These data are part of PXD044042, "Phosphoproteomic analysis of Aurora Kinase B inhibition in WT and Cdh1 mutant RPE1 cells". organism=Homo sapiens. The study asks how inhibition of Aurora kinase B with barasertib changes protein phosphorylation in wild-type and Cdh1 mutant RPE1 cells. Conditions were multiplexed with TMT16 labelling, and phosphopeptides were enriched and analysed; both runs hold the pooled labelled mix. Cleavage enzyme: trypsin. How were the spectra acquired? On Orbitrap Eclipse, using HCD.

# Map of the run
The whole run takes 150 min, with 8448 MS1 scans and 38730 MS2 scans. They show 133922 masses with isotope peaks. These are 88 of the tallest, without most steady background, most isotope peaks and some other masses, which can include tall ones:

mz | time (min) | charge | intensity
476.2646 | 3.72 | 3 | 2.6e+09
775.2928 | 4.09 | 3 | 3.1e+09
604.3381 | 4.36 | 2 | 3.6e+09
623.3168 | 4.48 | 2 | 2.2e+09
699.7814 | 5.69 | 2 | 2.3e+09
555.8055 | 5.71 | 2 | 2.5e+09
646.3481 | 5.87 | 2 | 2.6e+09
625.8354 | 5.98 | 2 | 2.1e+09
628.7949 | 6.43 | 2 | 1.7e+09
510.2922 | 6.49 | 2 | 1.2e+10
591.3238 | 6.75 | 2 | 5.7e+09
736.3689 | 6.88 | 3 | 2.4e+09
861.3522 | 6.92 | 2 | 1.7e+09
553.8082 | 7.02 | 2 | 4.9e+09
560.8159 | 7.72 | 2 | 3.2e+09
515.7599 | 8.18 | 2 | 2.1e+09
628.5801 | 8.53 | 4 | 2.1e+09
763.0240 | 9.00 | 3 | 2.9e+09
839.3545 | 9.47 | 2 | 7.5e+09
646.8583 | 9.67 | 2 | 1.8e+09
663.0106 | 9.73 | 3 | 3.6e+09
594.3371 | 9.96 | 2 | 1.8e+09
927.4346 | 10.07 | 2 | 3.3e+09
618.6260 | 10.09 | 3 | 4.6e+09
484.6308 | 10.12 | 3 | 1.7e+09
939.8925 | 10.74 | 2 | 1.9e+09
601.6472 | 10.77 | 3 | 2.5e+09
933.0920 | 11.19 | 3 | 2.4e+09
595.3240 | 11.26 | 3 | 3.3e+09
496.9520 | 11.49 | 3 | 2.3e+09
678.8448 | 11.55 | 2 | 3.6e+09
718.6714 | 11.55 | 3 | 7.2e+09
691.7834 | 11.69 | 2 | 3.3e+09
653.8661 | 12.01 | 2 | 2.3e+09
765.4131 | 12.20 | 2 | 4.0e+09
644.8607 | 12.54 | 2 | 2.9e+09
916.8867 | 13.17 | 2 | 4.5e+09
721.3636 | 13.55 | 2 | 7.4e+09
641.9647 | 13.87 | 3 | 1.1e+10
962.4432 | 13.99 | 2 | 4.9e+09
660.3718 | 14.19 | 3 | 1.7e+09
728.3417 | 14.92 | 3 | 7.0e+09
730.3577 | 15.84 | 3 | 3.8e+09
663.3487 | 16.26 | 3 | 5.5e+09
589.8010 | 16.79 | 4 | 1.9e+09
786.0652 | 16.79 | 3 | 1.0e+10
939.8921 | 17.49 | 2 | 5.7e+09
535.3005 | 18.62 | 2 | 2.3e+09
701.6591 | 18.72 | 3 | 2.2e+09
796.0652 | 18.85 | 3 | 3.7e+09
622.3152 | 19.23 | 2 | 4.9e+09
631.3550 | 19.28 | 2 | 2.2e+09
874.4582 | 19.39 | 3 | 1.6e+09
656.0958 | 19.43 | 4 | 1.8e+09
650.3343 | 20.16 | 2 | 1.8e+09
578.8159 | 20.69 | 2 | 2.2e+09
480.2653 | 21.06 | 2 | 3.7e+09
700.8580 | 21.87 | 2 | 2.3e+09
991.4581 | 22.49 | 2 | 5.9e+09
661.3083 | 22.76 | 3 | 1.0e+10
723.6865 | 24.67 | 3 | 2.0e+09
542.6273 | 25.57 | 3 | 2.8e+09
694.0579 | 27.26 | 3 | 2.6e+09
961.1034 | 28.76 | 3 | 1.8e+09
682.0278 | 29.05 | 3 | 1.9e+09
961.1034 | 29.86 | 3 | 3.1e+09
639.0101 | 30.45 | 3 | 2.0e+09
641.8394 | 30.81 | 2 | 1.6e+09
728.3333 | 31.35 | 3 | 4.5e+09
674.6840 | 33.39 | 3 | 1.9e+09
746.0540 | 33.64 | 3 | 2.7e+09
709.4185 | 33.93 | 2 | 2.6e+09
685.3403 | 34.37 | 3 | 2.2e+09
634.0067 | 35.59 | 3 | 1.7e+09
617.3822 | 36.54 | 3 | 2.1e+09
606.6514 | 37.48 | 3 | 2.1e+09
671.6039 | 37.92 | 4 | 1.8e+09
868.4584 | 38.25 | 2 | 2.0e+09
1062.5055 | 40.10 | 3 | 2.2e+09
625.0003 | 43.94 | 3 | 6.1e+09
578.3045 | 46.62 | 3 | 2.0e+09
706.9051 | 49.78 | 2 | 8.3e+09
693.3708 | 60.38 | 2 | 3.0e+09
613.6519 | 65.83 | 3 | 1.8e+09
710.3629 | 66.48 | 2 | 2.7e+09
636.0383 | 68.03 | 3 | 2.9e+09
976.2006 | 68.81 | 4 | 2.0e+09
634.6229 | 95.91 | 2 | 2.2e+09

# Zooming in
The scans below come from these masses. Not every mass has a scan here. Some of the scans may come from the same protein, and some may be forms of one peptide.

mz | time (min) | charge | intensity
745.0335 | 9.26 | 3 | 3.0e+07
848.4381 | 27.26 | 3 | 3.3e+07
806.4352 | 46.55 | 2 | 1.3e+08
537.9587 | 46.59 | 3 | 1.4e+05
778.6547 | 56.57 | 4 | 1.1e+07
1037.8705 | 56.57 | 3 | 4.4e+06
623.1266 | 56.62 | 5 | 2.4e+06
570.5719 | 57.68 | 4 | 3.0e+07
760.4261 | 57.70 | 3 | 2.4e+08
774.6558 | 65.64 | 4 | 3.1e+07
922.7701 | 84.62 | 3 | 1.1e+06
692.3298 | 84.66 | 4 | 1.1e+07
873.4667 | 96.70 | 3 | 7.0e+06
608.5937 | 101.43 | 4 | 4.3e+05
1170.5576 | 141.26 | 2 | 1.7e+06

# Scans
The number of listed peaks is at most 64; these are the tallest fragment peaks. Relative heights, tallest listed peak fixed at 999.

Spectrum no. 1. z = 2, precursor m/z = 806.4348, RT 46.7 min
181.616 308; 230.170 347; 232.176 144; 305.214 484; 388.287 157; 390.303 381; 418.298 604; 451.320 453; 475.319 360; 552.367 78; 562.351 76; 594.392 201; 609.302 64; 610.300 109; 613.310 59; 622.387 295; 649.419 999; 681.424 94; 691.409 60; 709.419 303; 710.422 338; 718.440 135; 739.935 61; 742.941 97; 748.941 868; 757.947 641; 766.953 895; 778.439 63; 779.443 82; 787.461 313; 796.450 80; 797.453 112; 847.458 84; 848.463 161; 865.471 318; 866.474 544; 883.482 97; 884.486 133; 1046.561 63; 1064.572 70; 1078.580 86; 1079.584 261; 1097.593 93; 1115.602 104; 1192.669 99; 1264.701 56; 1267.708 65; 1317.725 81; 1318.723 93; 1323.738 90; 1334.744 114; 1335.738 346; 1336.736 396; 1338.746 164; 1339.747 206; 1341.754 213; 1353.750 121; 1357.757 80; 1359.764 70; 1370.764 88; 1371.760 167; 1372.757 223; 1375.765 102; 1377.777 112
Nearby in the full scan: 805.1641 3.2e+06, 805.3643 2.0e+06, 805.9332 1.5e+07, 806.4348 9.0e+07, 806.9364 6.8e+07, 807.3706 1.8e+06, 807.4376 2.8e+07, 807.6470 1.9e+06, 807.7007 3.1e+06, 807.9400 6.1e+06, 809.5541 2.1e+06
Peaks accounted for: 451.320 y1 | 552.367 y2 | 649.419 y3 | 418.298 b1 | 475.319 b2 | 622.387 b3 | 709.419 b4 | 796.450 b5 | 718.440 y4-H3PO4 | 691.409 b4-H2O | 778.439 b5-H2O | 865.471 b6-H3PO4 | 390.303 a1 | 594.392 a3 | 681.424 a4 | 305.214 cleaved tag
Peptide candidates:
1) (+304.21)-LGFSSS(+79.97)PTK(+304.21) (confidence 98%)
From: Protein AHNAK2 (AHNAK2, Q8IVF2)

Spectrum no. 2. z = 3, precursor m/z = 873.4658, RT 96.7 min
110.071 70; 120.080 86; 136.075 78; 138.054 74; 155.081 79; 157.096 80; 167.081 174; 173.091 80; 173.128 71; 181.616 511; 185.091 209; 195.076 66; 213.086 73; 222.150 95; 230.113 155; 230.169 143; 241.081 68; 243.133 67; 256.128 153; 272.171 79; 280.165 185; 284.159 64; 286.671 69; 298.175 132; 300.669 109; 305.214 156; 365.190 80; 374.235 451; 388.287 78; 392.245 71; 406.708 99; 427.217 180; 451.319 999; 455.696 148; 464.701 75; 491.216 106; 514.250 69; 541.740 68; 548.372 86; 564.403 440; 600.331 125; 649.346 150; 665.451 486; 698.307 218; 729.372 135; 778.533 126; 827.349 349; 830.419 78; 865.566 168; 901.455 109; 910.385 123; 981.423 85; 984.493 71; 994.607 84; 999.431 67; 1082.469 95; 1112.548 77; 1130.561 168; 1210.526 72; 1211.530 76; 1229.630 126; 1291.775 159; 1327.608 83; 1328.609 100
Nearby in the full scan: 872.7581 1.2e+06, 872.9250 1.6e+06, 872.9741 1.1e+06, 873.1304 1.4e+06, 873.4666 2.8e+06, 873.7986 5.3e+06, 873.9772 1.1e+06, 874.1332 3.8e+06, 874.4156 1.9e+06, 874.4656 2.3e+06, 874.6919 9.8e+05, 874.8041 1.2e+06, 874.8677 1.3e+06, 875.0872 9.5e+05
Peaks accounted for: 451.319 y1 | 564.403 y2 | 665.451 y3 | 778.533 y4 | 865.566 y5 | 994.607 y6 | 1291.775 y9 | 698.307 b3 | 827.349 b4 | 999.431 b6 | 1327.608 b9 | 600.331 b3-H3PO4 | 729.372 b4-H3PO4 | 830.419 b5-H3PO4 | 910.385 b5-H2O | 901.455 b6-H3PO4 | 981.423 b6-H2O | 1082.469 b7-H2O | 1130.561 b8-H3PO4 | 1210.526 b8-H2O | 1229.630 b9-H3PO4 | 155.081 internal TA-H2O | 157.096 internal PS-CO | 167.081 internal PS-H2O | 173.091 internal TA | 185.091 internal PS | 230.113 internal TQ | 243.133 internal LE | 280.165 internal PSL-H2O | 284.159 internal VPS | 298.175 internal PSL | 427.217 internal PSLE | 514.250 internal PSLES | 305.214 cleaved tag | 1211.530 b8-H2O iso1 | 1328.609 b9 iso1
Peptide candidates:
1) (+304.21)-S(+79.97)PEETATQVPSLESLTLK(+304.21) (confidence 99%)
From: Chromodomain-helicase-DNA-binding protein 8 (CHD8, Q9HCK8)

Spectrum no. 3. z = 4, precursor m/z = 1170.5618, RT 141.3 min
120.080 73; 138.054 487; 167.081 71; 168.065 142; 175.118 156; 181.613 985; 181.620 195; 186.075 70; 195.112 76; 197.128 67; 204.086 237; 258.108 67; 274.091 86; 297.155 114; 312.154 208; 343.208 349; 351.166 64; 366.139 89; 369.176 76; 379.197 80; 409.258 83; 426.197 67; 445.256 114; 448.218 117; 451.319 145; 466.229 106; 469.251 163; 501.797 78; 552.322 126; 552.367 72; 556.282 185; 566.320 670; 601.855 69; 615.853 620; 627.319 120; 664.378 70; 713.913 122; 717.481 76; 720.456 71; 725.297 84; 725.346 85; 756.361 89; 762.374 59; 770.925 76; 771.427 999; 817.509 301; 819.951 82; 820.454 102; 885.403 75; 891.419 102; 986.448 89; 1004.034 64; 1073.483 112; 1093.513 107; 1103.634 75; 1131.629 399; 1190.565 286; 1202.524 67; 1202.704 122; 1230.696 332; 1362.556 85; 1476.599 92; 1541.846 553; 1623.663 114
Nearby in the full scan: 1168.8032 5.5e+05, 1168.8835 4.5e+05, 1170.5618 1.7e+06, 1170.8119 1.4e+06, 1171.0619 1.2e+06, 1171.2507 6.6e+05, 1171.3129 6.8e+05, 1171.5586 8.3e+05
Peaks accounted for: 175.118 y1 | 343.208 y3 | 725.297 y7 | 445.256 b5++ | 501.797 b6++ | 1131.629 b7 | 566.320 b7++ | 1230.696 b8 | 615.853 b8++ | 664.378 b9++ | 713.913 b10++ | 1541.846 b11 | 771.427 b11++ | 819.951 b12++ | 1004.034 b16++ | 469.251 y5-H3PO4 | 556.282 y6-H3PO4 | 627.319 y7-H3PO4 | 756.361 y8-H3PO4 | 885.403 y9-H3PO4 | 986.448 y10-H3PO4 | 1073.483 y11-H3PO4 | 1202.524 y12-H3PO4 | 1362.556 y13-H3PO4 | 1476.599 y14-H3PO4 | 1623.663 y15-H3PO4 | 1103.634 a7 | 1202.704 a8 | 195.112 internal PP | 197.128 internal VP | 258.108 internal QE | 297.155 internal PAQ | 312.154 internal PVD | 369.176 internal PPSS | 379.197 internal PPPS | 426.197 internal PAQE | 466.229 internal PPPSS | 120.080 Imm-F | 820.454 b12++ iso1
Peptide candidates:
1) (+304.21)-RGLEELEVPVDPPPSSPAQEALDLLFNC(+57.02)ESTEEASGS(+79.97)PAR at M+1 (confidence 98%)
From: Sorting nexin-15 (SNX15, Q9NRS6)

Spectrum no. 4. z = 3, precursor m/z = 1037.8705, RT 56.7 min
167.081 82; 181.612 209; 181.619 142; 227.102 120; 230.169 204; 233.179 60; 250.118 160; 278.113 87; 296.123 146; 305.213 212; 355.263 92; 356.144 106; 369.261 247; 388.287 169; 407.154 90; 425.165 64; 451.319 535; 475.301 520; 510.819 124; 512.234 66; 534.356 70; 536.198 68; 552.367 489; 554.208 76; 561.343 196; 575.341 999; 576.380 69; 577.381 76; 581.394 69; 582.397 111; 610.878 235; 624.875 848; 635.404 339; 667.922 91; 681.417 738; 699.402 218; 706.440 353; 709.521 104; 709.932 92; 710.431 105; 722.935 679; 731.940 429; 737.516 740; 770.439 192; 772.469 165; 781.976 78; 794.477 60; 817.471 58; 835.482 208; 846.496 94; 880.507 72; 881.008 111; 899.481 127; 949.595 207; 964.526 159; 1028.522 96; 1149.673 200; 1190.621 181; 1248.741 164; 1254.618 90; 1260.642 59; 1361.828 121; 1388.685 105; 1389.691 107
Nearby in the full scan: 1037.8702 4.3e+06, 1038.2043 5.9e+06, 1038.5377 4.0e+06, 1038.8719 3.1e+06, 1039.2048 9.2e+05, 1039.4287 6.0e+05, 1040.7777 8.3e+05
Peaks accounted for: 451.319 y1 | 552.367 y2 | 699.402 y3 | 770.439 y4 | 899.481 y5 | 1028.522 y6 | 1254.618 y8 | 737.516 b1 | 369.261 b1++ | 949.595 b3 | 475.301 b3++ | 510.819 b4++ | 1149.673 b5 | 575.341 b5++ | 1248.741 b6 | 624.875 b6++ | 1361.828 b7 | 681.417 b7++ | 534.356 y2-H2O | 635.404 y3-CH4SO | 706.440 y4-CH4SO | 835.482 y5-CH4SO | 964.526 y6-CH4SO | 1190.621 y8-CH4SO | 722.935 b8-H3PO4++ | 772.469 b9-H3PO4++ | 880.507 b11-H3PO4++ | 709.521 a1 | 227.102 internal PE | 356.144 internal PEE | 512.234 internal PDAEV | 305.213 cleaved tag | 881.008 b11-H3PO4++ iso1
Peptide candidates:
1) (+304.21)-K(+304.21)PDAEVLT(+79.97)VESPEEEAM(+15.99)TK(+304.21) (confidence 65%)
2) (+304.21)-K(+304.21)PDAEVLTVES(+79.97)PEEEAM(+15.99)TK(+304.21) (confidence 35%)
These differ only in where the modification sits.
From: Protein AHNAK2 (AHNAK2, Q8IVF2)

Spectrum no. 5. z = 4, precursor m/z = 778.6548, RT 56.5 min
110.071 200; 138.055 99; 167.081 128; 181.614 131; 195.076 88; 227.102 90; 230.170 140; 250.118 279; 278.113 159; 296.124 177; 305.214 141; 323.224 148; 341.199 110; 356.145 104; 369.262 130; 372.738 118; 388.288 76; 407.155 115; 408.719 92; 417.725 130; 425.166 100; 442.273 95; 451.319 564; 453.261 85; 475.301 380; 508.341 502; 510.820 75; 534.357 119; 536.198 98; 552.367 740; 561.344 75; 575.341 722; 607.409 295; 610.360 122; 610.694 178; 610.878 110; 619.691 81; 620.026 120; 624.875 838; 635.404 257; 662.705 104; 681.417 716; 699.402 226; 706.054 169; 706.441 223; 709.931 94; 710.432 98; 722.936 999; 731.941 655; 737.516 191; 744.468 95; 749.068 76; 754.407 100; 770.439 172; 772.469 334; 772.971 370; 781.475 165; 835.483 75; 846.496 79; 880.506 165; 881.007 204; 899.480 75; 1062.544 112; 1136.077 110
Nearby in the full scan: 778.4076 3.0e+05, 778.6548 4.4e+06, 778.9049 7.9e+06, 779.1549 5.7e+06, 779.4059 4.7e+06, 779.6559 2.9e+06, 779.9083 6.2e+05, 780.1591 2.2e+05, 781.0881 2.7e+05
Peaks accounted for: 451.319 y1 | 552.367 y2 | 699.402 y3 | 770.439 y4 | 899.480 y5 | 737.516 b1 | 369.262 b1++ | 475.301 b3++ | 510.820 b4++ | 575.341 b5++ | 624.875 b6++ | 681.417 b7++ | 731.941 b8++ | 781.475 b9++ | 534.357 y2-H2O | 635.404 y3-CH4SO | 341.199 y3-H2O++ | 706.441 y4-CH4SO | 835.483 y5-CH4SO | 722.936 b8-H2O++ | 772.469 b9-H2O++ | 880.506 b11-H3PO4++ | 227.102 internal PE | 356.145 internal PEE | 305.214 cleaved tag | 772.971 b9-H2O++ iso1 | 881.007 b11-H3PO4++ iso1
Peptide candidates:
1) (+304.21)-K(+304.21)PDAEVLTVES(+79.97)PEEEAM(+15.99)TK(+304.21) (confidence 95%)
2) (+304.21)-K(+304.21)PDAEVLT(+79.97)VESPEEEAM(+15.99)TK(+304.21) (confidence 5%)
These differ only in where the modification sits.
From: Protein AHNAK2 (AHNAK2, Q8IVF2)

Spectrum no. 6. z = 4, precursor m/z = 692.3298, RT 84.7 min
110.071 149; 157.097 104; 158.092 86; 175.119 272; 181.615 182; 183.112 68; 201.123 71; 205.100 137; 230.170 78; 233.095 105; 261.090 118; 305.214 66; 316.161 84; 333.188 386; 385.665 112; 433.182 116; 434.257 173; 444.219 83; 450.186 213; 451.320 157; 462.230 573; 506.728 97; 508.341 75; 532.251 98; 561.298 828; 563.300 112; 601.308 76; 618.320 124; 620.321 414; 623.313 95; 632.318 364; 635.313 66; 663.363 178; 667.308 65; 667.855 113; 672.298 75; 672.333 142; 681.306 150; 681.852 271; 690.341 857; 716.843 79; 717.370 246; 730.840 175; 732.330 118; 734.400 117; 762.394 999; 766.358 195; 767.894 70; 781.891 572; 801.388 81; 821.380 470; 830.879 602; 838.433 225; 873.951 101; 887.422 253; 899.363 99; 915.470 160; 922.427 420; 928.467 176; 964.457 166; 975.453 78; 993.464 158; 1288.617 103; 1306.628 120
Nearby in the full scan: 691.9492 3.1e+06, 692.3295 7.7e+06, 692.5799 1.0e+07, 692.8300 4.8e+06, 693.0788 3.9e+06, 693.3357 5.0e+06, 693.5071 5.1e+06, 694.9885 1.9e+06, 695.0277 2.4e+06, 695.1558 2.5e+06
Peaks accounted for: 175.119 y1 | 333.188 y3 | 462.230 y4 | 561.298 y5 | 690.341 y6 | 821.380 y7 | 922.427 y8 | 993.464 y9 | 1306.628 y12 | 434.257 b1 | 563.300 b2 | 620.321 b3 | 762.394 b5 | 681.306 b10++ | 730.840 b11++ | 766.358 b12++ | 830.879 b13++ | 887.422 b14++ | 158.092 y1-NH3 | 316.161 y3-NH3 | 444.219 y4-H2O | 672.333 y6-H2O | 975.453 y9-H2O | 1288.617 y12-H2O | 928.467 b7-H3PO4 | 632.318 b10-H3PO4++ | 672.298 b10-H2O++ | 681.852 b11-H3PO4++ | 717.370 b12-H3PO4++ | 781.891 b13-H3PO4++ | 838.433 b14-H3PO4++ | 873.951 b15-H3PO4++ | 964.457 b16-H2O++ | 734.400 a5 | 205.100 internal TM-CO | 233.095 internal TM | 261.090 internal ME | 635.313 internal PTHVAE | 110.071 Imm-H | 305.214 cleaved tag
Peptide candidates:
1) (+304.21)-EEGAAPS(+79.97)PTHVAELATMEVESAR (confidence 85%)
2) (+304.21)-EEGAAPSPT(+79.97)HVAELATMEVESAR (confidence 10%)
These differ only in where the modification sits.
From: Sorting nexin-15 (SNX15, Q9NRS6)

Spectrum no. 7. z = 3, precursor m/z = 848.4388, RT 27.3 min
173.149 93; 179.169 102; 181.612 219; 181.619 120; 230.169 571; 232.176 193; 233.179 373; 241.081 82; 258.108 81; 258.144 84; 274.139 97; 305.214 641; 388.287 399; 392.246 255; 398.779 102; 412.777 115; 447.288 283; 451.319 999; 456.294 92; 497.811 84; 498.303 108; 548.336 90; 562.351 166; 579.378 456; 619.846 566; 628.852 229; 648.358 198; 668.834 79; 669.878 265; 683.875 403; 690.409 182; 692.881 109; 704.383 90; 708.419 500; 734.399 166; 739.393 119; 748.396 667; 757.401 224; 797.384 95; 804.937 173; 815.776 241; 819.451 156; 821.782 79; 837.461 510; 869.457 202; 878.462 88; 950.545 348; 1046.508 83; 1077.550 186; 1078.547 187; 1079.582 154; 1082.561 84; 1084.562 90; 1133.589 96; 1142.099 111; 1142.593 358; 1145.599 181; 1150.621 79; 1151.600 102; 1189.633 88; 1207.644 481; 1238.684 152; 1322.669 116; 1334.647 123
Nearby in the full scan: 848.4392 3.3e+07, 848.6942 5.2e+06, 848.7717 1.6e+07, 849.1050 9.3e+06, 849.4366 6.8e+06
Peaks accounted for: 451.319 y1 | 579.378 y2 | 708.419 y3 | 837.461 y4 | 950.545 y5 | 1079.582 y6 | 1150.621 y7 | 1207.644 y8 | 1322.669 y9 | 392.246 b1 | 412.777 b2++ | 668.834 b6++ | 797.384 b9++ | 562.351 y2-NH3 | 690.409 y3-H2O | 819.451 y4-H2O | 1133.589 y7-NH3 | 1189.633 y8-H2O | 447.288 b3-H3PO4++ | 497.811 b4-H3PO4++ | 1238.684 b6-H3PO4 | 619.846 b6-H3PO4++ | 648.358 b7-H3PO4++ | 683.875 b8-H3PO4++ | 748.396 b9-H3PO4++ | 804.937 b10-H3PO4++ | 869.457 b11-H3PO4++ | 815.776 precursor-H3PO4+++ | 258.108 internal EQ | 305.214 cleaved tag
Peptide candidates:
1) (+304.21)-SK(+304.21)S(+79.97)TEDGAELEEQK(+304.21) (confidence 80%)
2) (+304.21)-SK(+304.21)ST(+79.97)EDGAELEEQK(+304.21) (confidence 15%)
These differ only in where the modification sits.
From: Protein AHNAK2 (AHNAK2, Q8IVF2)

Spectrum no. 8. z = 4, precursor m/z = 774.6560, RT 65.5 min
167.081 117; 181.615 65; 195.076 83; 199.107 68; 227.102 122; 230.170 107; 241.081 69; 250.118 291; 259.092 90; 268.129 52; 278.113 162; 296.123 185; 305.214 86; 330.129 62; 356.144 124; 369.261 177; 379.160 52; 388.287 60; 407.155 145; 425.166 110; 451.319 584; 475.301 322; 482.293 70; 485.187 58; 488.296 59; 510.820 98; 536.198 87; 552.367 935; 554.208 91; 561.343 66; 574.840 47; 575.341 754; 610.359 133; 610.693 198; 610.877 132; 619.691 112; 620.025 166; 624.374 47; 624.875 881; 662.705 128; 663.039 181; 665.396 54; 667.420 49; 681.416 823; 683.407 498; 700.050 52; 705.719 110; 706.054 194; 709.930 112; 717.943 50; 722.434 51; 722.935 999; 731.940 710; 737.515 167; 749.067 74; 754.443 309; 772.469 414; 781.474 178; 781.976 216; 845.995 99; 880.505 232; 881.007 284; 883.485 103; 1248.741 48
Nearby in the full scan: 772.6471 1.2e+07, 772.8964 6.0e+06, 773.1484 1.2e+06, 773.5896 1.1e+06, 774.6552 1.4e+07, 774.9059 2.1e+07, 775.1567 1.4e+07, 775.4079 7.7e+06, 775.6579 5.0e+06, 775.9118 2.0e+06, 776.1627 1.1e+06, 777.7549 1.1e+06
Compared with scan 5, the neutral mass is about 16.00 Da lighter. Shared peaks include scan 5's b4++, b5++, b6++, b7++, b8++, b9++, y1 and y2. Moved by the same mass: that scan's y3 to 683.407, y4 to 754.443, y5 to 883.485.
Peaks accounted for: 451.319 y1 | 552.367 y2 | 683.407 y3 | 754.443 y4 | 883.485 y5 | 737.515 b1 | 369.261 b1++ | 475.301 b3++ | 510.820 b4++ | 575.341 b5++ | 1248.741 b6 | 624.875 b6++ | 681.416 b7++ | 731.940 b8++ | 781.474 b9++ | 845.995 b10++ | 665.396 y3-H2O | 722.935 b8-H2O++ | 772.469 b9-H2O++ | 880.505 b11-H3PO4++ | 199.107 internal PE-CO | 227.102 internal PE | 241.081 internal EE-H2O | 259.092 internal EE | 330.129 internal EEA | 356.144 internal PEE | 485.187 internal PEEE | 305.214 cleaved tag | 781.976 b9++ iso1 | 881.007 b11-H3PO4++ iso1
Peptide candidates:
1) (+304.21)-K(+304.21)PDAEVLTVES(+79.97)PEEEAMTK(+304.21) (confidence 98%)
From: Protein AHNAK2 (AHNAK2, Q8IVF2)

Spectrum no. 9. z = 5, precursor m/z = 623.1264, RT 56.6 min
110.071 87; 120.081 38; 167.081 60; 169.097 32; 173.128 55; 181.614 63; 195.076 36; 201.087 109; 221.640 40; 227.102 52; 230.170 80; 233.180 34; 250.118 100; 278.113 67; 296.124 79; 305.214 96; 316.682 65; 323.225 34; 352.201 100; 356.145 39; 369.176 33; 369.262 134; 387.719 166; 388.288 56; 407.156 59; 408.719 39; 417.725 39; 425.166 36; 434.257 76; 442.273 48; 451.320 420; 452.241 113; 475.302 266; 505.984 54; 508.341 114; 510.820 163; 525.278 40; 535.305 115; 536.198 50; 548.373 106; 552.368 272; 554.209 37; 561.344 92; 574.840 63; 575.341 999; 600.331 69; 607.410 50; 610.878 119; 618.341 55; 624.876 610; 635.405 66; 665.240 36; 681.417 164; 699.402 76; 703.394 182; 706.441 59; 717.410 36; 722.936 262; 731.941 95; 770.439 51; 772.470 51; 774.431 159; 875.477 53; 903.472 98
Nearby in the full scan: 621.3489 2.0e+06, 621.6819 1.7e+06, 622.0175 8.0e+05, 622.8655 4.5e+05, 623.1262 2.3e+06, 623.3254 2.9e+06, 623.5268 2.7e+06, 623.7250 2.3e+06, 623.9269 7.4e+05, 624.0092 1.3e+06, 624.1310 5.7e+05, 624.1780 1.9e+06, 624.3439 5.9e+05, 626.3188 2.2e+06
The same neutral mass as scan 5, at another charge and at about the same time. A modification may sit on another residue here, which would move the fragments between the two sites. Recurring here: that scan's b4++, b5++, b6++, b7++, y1, y2, y3 and y4.
Peaks accounted for: 451.320 y1 | 552.368 y2 | 699.402 y3 | 770.439 y4 | 369.262 b1++ | 475.302 b3++ | 510.820 b4++ | 575.341 b5++ | 624.876 b6++ | 681.417 b7++ | 635.405 y3-CH4SO | 706.441 y4-CH4SO | 722.936 b8-H3PO4++ | 772.470 b9-H3PO4++ | 201.087 internal AE | 227.102 internal PE | 356.145 internal PEE | 305.214 cleaved tag
Peptide candidates:
1) (+304.21)-K(+304.21)PDAEVLT(+79.97)VESPEEEAM(+15.99)TK(+304.21) (confidence 50%)
2) (+304.21)-K(+304.21)PDAEVLTVES(+79.97)PEEEAM(+15.99)TK(+304.21) (confidence 50%)
These differ only in where the modification sits.
From: Protein AHNAK2 (AHNAK2, Q8IVF2)

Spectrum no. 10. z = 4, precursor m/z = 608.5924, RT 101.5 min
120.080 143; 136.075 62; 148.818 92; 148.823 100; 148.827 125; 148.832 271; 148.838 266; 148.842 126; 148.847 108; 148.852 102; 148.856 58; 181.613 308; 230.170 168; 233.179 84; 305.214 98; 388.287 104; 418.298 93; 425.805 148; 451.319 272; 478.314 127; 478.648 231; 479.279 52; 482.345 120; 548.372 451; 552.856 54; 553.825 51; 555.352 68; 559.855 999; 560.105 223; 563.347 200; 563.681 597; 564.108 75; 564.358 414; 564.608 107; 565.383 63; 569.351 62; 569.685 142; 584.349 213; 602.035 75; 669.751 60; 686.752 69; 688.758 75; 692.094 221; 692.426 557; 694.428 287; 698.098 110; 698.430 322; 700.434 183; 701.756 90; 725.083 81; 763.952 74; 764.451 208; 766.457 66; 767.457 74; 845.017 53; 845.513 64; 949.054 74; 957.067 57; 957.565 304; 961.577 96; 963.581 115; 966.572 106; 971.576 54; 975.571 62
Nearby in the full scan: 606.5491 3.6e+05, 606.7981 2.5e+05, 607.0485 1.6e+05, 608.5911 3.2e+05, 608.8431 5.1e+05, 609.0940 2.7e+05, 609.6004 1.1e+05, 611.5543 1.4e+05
Peaks accounted for: 451.319 y1 | 548.372 y2 | 418.298 b1 | 425.805 b2++ | 482.345 b3++ | 553.825 y6-H3PO4++ | 565.383 b5-H3PO4++ | 120.080 Imm-F | 305.214 cleaved tag
Peptide candidates:
1) (+304.21)-IK(+304.21)LPS(+79.97)FRWS(+79.97)PK(+304.21) (confidence 75%)
From: Protein AHNAK2 (AHNAK2, Q8IVF2), if the peptide is right

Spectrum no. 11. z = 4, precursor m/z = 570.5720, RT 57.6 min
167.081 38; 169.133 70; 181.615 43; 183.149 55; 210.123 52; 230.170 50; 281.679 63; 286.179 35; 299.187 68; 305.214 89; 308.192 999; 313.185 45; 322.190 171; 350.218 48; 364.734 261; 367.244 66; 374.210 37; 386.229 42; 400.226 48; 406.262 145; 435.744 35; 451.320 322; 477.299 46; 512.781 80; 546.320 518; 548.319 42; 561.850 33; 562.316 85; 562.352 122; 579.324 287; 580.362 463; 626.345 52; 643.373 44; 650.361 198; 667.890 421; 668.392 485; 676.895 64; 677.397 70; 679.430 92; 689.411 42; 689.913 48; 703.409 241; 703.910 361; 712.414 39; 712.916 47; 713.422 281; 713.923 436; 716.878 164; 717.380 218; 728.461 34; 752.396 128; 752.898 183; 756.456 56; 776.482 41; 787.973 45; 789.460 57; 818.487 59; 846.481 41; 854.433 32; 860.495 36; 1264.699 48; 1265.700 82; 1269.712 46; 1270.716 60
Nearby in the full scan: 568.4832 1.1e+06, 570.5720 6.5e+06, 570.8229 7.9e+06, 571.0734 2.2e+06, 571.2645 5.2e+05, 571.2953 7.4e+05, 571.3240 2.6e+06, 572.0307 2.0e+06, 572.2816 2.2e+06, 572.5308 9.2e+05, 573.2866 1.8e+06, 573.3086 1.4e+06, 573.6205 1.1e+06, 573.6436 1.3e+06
Peaks accounted for: 451.320 y1 | 580.362 y2 | 679.430 y3 | 776.482 y4 | 713.422 y10++ | 818.487 y12++ | 406.262 b1 | 477.299 b2 | 854.433 b5 | 716.878 b10++ | 752.396 b11++ | 562.352 y2-H2O | 281.679 y2-H2O++ | 546.320 b3-H3PO4 | 643.373 b4-H3PO4 | 756.456 b5-H3PO4 | 561.850 b8-H3PO4++ | 650.361 b9-H2O++ | 667.890 b10-H3PO4++ | 703.409 b11-H3PO4++ | 367.244 internal PLR | 579.324 internal PLRPD | 305.214 cleaved tag | 668.392 b10-H3PO4++ iso1 | 703.910 b11-H3PO4++ iso1 | 713.923 y10++ iso1 | 717.380 b10++ iso1 | 752.898 b11++ iso1
Peptide candidates:
1) (+304.21)-TAS(+79.97)PLPLRPDAPVEK(+304.21) (confidence 99%)
From: Chromodomain-helicase-DNA-binding protein 8 (CHD8, Q9HCK8)

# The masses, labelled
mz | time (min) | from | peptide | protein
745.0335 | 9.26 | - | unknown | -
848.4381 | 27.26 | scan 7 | (+304.21)-SK(+304.21)S(+79.97)TEDGAELEEQK(+304.21) (site uncertain) | AHNAK2
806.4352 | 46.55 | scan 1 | (+304.21)-LGFSSS(+79.97)PTK(+304.21) | AHNAK2
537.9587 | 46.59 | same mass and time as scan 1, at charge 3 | (+304.21)-LGFSSS(+79.97)PTK(+304.21) | AHNAK2
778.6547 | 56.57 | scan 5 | (+304.21)-K(+304.21)PDAEVLTVES(+79.97)PEEEAM(+15.99)TK(+304.21) (site uncertain) | AHNAK2
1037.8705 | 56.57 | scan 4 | (+304.21)-K(+304.21)PDAEVLT(+79.97)VESPEEEAM(+15.99)TK(+304.21) (site uncertain) | AHNAK2
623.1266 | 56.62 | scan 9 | (+304.21)-K(+304.21)PDAEVLT(+79.97)VESPEEEAM(+15.99)TK(+304.21) (site uncertain) | AHNAK2
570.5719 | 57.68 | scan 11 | (+304.21)-TAS(+79.97)PLPLRPDAPVEK(+304.21) | CHD8
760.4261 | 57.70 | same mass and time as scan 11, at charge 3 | (+304.21)-TAS(+79.97)PLPLRPDAPVEK(+304.21) | CHD8
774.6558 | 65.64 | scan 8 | (+304.21)-K(+304.21)PDAEVLTVES(+79.97)PEEEAMTK(+304.21) | AHNAK2
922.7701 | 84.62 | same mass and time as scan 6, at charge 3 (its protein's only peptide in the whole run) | (+304.21)-EEGAAPS(+79.97)PTHVAELATMEVESAR (site uncertain) | SNX15 (rests on one peptide)
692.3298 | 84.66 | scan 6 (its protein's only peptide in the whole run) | (+304.21)-EEGAAPS(+79.97)PTHVAELATMEVESAR (site uncertain) | SNX15 (rests on one peptide)
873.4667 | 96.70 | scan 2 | (+304.21)-S(+79.97)PEETATQVPSLESLTLK(+304.21) | CHD8
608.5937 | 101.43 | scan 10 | (+304.21)-IK(+304.21)LPS(+79.97)FRWS(+79.97)PK(+304.21) (uncertain) | AHNAK2, if the peptide is right
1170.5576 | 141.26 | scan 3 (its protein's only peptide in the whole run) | (+304.21)-RGLEELEVPVDPPPSSPAQEALDLLFNC(+57.02)ESTEEASGS(+79.97)PAR at M+1 | SNX15 (rests on one peptide)

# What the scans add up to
- Scans 1, 4, 5, 7, 8 and 9: 3 peptides of Protein AHNAK2 (AHNAK2, Q8IVF2). These scans cover residues 5165-5183, 5702-5710 and 5712-5725 of its 5795 residues. Scan 10 may belong here too.
- Scans 2 and 11: 2 peptides of Chromodomain-helicase-DNA-binding protein 8 (CHD8, Q9HCK8). These scans cover residues 1993-2025 of its 2581 residues.
- Scans 3 and 6: 2 peptides of Sorting nexin-15 (SNX15, Q9NRS6). These scans cover residues 165-204 and 221-243 of its 342 residues.